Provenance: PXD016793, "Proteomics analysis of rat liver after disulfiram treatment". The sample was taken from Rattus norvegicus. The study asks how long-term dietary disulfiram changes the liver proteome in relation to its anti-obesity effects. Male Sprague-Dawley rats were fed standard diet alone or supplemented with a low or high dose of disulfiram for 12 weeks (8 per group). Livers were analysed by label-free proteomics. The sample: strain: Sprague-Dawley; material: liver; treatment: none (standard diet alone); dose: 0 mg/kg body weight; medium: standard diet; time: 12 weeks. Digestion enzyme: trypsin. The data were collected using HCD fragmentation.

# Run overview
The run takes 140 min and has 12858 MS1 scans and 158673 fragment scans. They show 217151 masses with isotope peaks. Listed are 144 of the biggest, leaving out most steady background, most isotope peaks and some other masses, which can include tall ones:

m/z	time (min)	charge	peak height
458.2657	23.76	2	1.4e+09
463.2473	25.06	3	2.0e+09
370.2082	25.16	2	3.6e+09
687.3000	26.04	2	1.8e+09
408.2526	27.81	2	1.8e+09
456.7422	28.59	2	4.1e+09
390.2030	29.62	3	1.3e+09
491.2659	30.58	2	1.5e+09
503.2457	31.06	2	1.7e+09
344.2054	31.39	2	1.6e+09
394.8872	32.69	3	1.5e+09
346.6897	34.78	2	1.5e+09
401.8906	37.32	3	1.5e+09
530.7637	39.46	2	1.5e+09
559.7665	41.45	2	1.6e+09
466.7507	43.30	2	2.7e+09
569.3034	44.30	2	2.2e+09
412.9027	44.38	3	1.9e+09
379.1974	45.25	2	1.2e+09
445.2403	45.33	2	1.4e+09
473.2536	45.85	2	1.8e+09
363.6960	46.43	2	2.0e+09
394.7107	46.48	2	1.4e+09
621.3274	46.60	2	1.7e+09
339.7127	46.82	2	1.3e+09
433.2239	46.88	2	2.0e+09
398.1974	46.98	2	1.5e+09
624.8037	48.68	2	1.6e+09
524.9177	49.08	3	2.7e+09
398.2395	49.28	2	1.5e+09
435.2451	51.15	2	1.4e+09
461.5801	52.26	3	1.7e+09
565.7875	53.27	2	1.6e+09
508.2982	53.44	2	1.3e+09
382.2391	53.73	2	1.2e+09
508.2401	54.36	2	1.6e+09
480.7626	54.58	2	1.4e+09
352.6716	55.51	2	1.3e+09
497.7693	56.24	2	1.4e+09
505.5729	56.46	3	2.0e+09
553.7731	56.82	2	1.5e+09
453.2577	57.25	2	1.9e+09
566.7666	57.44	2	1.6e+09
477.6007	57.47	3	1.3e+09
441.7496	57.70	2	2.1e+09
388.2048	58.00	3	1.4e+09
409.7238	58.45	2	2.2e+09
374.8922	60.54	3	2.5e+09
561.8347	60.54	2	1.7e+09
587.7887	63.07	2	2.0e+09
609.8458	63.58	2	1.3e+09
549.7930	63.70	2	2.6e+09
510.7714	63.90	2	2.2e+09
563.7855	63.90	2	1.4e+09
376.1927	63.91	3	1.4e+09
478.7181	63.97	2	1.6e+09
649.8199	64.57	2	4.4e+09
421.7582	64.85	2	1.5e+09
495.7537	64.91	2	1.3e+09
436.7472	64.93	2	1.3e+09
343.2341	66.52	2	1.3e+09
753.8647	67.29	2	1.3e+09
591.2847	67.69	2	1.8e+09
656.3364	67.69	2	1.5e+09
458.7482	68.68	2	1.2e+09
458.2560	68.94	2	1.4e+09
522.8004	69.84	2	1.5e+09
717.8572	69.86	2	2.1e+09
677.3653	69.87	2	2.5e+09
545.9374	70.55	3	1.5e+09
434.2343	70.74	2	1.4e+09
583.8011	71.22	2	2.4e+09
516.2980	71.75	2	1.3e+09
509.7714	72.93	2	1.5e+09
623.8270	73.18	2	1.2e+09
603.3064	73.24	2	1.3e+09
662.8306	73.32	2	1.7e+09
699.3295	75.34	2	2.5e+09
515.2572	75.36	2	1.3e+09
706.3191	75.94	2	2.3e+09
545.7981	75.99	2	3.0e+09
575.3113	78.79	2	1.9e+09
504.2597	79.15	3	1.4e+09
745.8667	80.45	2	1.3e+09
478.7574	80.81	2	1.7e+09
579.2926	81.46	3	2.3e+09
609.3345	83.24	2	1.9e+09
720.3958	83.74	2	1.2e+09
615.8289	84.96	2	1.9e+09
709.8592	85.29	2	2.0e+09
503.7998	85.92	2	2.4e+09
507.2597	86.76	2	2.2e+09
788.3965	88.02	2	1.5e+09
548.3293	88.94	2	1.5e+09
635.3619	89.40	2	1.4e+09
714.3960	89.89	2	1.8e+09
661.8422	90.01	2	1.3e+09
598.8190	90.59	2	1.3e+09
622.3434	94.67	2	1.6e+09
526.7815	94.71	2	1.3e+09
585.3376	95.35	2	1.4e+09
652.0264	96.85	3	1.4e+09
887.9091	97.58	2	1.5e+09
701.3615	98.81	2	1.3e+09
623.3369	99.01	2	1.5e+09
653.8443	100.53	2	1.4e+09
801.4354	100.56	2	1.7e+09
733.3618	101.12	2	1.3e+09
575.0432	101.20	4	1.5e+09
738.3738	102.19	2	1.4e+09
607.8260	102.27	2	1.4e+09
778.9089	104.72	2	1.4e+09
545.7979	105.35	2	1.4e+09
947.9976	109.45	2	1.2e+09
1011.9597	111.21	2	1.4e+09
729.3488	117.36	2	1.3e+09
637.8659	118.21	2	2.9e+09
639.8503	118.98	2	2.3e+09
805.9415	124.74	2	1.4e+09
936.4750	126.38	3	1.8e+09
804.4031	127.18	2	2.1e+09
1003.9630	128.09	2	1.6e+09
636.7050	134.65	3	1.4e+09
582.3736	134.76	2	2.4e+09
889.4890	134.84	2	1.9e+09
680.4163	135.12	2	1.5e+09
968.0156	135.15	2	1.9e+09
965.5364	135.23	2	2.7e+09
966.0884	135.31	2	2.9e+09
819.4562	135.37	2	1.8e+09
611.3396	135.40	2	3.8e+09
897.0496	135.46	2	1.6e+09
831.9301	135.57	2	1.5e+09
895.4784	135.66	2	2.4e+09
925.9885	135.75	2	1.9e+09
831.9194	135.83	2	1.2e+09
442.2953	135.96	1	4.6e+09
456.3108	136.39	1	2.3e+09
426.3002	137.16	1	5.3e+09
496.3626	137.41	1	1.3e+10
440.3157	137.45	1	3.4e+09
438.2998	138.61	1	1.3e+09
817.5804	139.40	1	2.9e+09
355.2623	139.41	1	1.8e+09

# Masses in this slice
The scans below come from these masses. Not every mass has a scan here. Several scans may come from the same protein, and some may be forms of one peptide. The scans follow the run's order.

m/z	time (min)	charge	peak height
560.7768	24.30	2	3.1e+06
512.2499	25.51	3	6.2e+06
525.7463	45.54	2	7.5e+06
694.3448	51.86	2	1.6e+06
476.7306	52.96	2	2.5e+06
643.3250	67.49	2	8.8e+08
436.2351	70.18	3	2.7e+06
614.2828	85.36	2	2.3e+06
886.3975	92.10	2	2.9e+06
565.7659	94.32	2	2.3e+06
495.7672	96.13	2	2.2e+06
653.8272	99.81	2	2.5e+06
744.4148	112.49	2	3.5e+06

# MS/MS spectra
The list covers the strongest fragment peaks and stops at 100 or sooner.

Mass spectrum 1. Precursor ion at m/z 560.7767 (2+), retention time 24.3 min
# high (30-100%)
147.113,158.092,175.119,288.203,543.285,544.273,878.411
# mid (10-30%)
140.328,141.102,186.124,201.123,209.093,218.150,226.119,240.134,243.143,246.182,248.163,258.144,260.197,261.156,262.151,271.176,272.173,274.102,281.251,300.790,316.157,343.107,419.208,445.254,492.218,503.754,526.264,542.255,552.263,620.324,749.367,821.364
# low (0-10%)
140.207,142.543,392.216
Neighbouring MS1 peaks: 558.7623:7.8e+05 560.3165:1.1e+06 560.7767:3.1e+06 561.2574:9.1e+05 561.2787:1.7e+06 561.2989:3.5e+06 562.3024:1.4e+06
Call: NKEEDLSSAK 99%
Labelled peaks: y1 = 147.113, y2-NH3 = 201.123, y2 = 218.150, b2-NH3 = 226.119, b2 = 243.143, y4 = 392.216, y9++ = 503.754, prec-NH3++ = 552.263, y6 = 620.324, y7 = 749.367, y8 = 878.411

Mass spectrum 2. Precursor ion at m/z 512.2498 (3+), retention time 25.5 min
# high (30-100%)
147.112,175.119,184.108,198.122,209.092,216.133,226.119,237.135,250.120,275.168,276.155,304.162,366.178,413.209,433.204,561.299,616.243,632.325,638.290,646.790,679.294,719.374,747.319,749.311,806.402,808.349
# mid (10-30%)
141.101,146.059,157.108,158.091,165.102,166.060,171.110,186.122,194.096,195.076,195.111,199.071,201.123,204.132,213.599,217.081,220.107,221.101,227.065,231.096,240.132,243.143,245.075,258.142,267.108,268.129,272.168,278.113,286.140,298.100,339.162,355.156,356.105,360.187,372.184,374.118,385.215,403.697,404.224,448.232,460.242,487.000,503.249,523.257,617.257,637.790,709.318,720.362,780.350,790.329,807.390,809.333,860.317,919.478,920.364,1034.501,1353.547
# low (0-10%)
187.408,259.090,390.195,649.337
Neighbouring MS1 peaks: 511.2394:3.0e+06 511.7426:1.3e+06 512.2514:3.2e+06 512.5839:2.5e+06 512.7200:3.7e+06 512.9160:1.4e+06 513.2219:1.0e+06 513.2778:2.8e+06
Compared with scan 1, the neutral mass is about 414.19 Da heavier. Recurring here: that scan's b2. Shifted by that mass: scan 1's y1 to 561.299 (y4 here), y2 to 632.325 (y5 here), y4 to 806.402 (y7 here), y6 to 1034.501 (y9 here).
Call: NKEEDLSSAKEER 99%
Labelled peaks: y1-H2O = 157.108, y1-NH3 = 158.091, y1 = 175.119, b2-NH3 = 226.119, b2 = 243.143, y2 = 304.162, b3-NH3 = 355.156, internal-EED-H2O = 356.105, y6++ = 360.187, b3 = 372.184, internal-EED = 374.118, y7++ = 403.697, y3 = 433.204, y8++ = 460.242, y4 = 561.299, b5 = 616.243, y5 = 632.325, y11-H2O++ = 637.790, y11-NH3++ = 638.290, y11++ = 646.790, y6 = 719.374, y7 = 806.402, y8 = 919.478, y9 = 1034.501

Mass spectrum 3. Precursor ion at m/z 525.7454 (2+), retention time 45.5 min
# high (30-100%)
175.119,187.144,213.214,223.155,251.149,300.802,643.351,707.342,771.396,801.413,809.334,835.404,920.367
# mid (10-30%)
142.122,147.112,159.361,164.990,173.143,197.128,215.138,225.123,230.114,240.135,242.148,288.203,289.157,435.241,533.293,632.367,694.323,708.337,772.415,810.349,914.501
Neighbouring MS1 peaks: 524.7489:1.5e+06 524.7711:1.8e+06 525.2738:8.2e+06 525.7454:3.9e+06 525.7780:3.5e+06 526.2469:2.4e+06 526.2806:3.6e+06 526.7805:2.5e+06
Call: LQDEFENR 70%
Labelled peaks: y1 = 175.119, b2-NH3 = 225.123, b2 = 242.148, y2 = 289.157, y5 = 694.323, y6 = 809.334, y7-NH3 = 920.367

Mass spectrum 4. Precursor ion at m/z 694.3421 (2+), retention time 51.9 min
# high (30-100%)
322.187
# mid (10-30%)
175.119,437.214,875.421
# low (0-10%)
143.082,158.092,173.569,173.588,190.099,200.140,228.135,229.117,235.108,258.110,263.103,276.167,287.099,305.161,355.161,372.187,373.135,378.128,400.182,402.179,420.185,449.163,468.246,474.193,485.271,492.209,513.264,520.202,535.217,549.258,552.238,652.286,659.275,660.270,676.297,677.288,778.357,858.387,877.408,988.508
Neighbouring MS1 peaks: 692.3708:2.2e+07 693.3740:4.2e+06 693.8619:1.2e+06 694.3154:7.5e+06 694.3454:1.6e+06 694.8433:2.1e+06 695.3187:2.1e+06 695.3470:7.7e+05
Call: LDGNLPTQSGETR 99%
Labelled peaks: y1-NH3 = 158.092, y1 = 175.119, b2 = 229.117, y2 = 276.167, internal-DGN = 287.099, a4 = 372.187, b4 = 400.182, a5 = 485.271, b5 = 513.264, y5 = 549.258, y7 = 778.357, y8-NH3 = 858.387, y8 = 875.421, y9 = 988.508

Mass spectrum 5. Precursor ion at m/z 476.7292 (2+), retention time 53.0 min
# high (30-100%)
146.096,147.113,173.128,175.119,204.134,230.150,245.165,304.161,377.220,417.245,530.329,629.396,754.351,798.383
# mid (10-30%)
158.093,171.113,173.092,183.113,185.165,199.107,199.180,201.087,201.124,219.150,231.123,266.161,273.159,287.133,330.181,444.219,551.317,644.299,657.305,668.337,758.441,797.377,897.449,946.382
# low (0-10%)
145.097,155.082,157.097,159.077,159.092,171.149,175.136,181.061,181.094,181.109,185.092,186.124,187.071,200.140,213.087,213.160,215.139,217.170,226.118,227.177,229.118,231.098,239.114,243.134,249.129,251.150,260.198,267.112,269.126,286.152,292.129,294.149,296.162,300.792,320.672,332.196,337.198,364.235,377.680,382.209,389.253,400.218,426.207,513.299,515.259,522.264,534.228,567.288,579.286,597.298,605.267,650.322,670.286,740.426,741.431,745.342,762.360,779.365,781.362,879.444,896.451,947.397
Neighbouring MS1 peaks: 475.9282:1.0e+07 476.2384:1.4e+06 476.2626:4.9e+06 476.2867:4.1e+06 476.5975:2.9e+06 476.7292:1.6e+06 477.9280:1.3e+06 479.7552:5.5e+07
Call: TPPGFYDR 90%
Labelled peaks: y1-NH3 = 158.093, a2 = 171.113, y1 = 175.119, b2-H2O = 181.094, b2 = 199.107, y4-NH3++ = 292.129, b3 = 296.162, y6++ = 377.680, y7++ = 426.207, y5 = 657.305, y6 = 754.351
Likely interfering peptide: SRAEAETMYQIK, charge 3, m/z 476.24; its peaks: y1 = 147.113, y2 = 260.198, b4 = 444.219, b5 = 515.259, y4 = 551.317, b6 = 644.299

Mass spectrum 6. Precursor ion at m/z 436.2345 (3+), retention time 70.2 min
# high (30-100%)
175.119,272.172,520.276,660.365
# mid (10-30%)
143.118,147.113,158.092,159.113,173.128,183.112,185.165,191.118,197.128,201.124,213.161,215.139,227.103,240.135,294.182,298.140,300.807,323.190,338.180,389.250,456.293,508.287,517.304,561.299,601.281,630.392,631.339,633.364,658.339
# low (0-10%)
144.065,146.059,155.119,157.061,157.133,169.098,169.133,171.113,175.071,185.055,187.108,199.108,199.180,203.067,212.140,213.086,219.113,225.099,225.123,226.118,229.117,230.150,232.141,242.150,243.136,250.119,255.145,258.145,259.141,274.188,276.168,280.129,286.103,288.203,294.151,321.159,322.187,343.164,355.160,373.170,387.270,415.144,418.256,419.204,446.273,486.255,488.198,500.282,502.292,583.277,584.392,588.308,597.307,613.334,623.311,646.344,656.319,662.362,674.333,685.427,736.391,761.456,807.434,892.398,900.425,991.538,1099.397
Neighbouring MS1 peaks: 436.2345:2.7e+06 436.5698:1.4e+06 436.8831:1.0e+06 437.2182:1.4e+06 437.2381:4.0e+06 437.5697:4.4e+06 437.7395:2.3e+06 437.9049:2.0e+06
Call: ISDTEKLPEFK 99%
Labelled peaks: y1 = 147.113, a2 = 173.128, b2-H2O = 183.112, b2 = 201.124, y2 = 294.182, b3-H2O = 298.140, y4 = 520.276, y10-H2O++ = 588.308, y10++ = 597.307, y5 = 633.364, a6 = 646.344, b6-H2O = 656.319, b6 = 674.333, y6 = 761.456, y8 = 991.538

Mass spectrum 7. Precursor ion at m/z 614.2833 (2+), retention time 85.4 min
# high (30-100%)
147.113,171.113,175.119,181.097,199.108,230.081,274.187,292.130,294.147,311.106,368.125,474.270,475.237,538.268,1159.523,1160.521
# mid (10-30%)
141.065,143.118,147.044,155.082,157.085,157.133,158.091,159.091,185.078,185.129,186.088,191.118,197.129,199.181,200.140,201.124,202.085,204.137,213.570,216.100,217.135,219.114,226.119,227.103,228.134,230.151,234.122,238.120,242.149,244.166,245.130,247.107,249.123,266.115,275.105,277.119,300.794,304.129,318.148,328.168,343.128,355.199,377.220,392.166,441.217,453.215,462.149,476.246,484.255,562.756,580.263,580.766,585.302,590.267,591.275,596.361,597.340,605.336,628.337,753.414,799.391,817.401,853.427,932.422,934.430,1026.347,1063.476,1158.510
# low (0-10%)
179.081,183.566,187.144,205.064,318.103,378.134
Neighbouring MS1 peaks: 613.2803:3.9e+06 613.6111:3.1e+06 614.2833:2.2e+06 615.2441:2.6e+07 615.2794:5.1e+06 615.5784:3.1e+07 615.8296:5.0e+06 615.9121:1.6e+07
Call: unidentified
Some peaks fit a peptide that may have been co-isolated: YM[Oxidation]GLPTPEDNLDHYR, charge 3, m/z 612.94; its peaks: y1 = 175.119, b2 = 311.106, b3 = 368.125, y4 = 590.267, y6 = 817.401, y7 = 932.422, y9 = 1158.510

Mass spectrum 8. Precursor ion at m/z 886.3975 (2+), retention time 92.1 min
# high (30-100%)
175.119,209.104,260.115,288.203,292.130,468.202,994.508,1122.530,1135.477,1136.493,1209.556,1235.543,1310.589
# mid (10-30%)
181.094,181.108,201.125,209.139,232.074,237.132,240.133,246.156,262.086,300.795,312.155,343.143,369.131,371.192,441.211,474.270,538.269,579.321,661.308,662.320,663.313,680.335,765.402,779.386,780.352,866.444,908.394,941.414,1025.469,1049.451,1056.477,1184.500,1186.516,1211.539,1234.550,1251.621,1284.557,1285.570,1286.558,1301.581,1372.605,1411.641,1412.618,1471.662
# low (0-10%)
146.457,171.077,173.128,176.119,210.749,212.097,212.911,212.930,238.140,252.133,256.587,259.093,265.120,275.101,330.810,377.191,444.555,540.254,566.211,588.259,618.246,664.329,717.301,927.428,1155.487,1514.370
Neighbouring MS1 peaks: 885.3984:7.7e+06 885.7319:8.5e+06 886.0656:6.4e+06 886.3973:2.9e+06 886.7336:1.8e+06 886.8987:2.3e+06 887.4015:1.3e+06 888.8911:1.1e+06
Call: VTC[Carbamidomethyl]TTSPMDVSFAEAR 90%
Labelled peaks: a2 = 173.128, y1 = 175.119, b2 = 201.125, y2 = 246.156, b3-H2O = 343.143, y6-H2O = 662.320, y6-NH3 = 663.313, y6 = 680.335, y9 = 1025.469, y10 = 1122.530, y11 = 1209.556, y12 = 1310.589, y13 = 1411.641

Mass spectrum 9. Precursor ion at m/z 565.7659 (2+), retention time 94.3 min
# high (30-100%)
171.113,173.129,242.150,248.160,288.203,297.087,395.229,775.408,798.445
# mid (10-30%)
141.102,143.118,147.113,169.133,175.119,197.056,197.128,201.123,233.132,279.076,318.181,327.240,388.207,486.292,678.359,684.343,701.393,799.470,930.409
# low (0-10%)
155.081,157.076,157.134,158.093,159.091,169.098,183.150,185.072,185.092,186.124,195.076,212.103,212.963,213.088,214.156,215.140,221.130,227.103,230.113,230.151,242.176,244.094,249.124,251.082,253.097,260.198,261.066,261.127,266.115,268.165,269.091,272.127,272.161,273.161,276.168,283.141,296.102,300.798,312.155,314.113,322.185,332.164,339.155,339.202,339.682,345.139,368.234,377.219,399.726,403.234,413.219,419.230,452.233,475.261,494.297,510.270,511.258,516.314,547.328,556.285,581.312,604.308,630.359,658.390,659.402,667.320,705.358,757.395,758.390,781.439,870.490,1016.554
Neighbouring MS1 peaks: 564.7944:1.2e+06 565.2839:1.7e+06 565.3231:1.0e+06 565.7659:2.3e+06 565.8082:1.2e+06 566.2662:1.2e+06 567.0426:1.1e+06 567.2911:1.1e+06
Call: SLMDQYFAR 45%
Labelled peaks: y1-NH3 = 158.093, a2 = 173.129, y1 = 175.119, b2 = 201.123, b3 = 332.164, y4 = 556.285, y5-NH3 = 667.320, y5 = 684.343, y7 = 930.409
Likely interfering peptide: LGALPPAFSTR, charge 2, m/z 565.32; its peaks: b2 = 171.113, b3 = 242.150, y2 = 276.168, y6 = 678.359, y7 = 775.408, y10 = 1016.554

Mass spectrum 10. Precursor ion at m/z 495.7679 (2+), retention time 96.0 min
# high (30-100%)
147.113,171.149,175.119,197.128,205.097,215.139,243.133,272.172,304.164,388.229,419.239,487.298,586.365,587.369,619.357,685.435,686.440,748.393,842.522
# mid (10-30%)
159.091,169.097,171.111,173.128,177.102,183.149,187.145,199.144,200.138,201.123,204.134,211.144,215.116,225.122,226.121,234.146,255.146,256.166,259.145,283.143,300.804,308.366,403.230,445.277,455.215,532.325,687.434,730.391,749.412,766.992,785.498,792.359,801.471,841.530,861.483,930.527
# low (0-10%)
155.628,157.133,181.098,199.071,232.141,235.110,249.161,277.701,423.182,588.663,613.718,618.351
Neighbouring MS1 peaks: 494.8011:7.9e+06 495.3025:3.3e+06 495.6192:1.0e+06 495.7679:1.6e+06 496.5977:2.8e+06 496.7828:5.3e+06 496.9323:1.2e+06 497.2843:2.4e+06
Call: ELESLFPR 99%
Labelled peaks: y1 = 175.119, a2 = 215.139, b2-H2O = 225.122, b2 = 243.133, y2-NH3 = 255.146, y2 = 272.172, y3 = 419.239, y4 = 532.325, y5 = 619.357, y6-H2O = 730.391, y6 = 748.393, y7 = 861.483
Likely interfering peptide: FGVVVVGVGR, charge 2, m/z 494.80; its peaks: b2 = 205.097, y2 = 232.141, b3 = 304.164, y4 = 388.229, y5 = 487.298, y6 = 586.365, y7 = 685.435, y9 = 841.530

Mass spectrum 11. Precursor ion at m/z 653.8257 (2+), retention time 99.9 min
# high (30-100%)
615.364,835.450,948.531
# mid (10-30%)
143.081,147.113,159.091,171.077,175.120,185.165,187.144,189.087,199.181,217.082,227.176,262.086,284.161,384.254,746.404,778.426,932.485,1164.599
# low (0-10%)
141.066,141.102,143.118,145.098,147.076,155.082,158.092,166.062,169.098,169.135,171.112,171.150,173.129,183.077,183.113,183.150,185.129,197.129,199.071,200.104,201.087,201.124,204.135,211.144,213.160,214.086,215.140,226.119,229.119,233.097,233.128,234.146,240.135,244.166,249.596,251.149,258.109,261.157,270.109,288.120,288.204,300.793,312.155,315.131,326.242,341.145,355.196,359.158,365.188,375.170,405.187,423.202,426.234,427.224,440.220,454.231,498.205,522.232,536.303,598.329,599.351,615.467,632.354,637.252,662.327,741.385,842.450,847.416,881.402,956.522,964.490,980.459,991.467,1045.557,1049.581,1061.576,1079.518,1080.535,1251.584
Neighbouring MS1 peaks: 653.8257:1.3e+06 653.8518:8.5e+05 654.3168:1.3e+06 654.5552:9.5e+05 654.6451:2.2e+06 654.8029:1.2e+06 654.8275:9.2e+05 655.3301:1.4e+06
Call: TC[Carbamidomethyl]LWNVDAISK 90%
Labelled peaks: y1 = 147.113, imm W = 159.091, y2 = 234.146, b2 = 262.086, y7-NH3++ = 365.188, b3 = 375.170, y6 = 632.354, y7 = 746.404, y8 = 932.485, y9 = 1045.557
Likely interfering peptide: AADTIGYPVMIR, charge 2, m/z 653.84; its peaks: b2 = 143.081, y1 = 175.120, b3 = 258.109, y2 = 288.204, b4 = 359.158, y5 = 615.364, y6 = 778.426, y7 = 835.450, y8 = 948.531, y9 = 1049.581

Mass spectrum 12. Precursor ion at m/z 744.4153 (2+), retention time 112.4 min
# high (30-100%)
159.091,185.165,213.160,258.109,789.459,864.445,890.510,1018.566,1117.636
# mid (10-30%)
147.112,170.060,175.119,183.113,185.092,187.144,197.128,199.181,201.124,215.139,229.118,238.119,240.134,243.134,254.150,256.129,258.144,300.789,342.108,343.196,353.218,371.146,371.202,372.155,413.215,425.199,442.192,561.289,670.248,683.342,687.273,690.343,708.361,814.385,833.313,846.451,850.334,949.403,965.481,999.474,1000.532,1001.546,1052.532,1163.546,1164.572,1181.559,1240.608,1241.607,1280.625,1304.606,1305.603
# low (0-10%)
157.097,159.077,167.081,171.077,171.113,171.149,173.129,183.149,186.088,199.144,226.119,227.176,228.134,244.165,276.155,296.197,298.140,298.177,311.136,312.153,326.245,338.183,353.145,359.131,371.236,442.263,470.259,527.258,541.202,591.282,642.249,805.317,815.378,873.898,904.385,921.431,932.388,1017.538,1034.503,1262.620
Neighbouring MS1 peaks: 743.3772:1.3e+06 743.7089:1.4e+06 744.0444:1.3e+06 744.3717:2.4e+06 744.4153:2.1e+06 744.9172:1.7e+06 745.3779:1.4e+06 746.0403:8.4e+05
Call: GAELVQTPLQLYR 99%
Labelled peaks: y1 = 175.119, b3 = 258.109, y2 = 338.183, a5 = 442.263, b5 = 470.259, y6 = 789.459, y7 = 890.510, y8-NH3 = 1001.546, y8 = 1018.566, y9 = 1117.636

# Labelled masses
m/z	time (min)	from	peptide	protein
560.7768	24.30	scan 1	NKEEDLSSAK	Erlec1
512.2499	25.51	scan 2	NKEEDLSSAKEER	Erlec1
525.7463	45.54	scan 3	LQDEFENR (uncertain)	Eif4g2, if the peptide is right
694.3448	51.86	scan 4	LDGNLPTQSGETR	Tbcd
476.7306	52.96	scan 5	TPPGFYDR	Phkb
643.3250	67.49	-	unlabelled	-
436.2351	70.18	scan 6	ISDTEKLPEFK	Phkb
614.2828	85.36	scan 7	unlabelled	-
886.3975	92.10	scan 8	VTC[Carbamidomethyl]TTSPMDVSFAEAR	Tbcd
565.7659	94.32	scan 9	SLMDQYFAR (only a guess)	Eif4g2, if the peptide is right
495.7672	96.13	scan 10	ELESLFPR	Tbcd
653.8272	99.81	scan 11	TC[Carbamidomethyl]LWNVDAISK	Cdc37l1
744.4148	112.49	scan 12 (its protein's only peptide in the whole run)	GAELVQTPLQLYR	Lyrm9 (rests on one peptide)

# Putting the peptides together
- Scans 1 and 2: 2 peptides of Endoplasmic reticulum lectin (Erlec1, A6JQD3). These scans cover residues 290-302 of its 482 residues.
- Scans 4, 8 and 10: 3 peptides of Tubulin-specific chaperone D (Tbcd, A0A8I5ZJB6). These scans cover residues 170-182, 801-816 and 946-953 of its 1208 residues.
- Scans 5 and 6: 2 peptides of Phosphorylase b kinase regulatory subunit (Phkb, Q5RKH5). These scans cover residues 673-683 and 937-944 of its 1100 residues.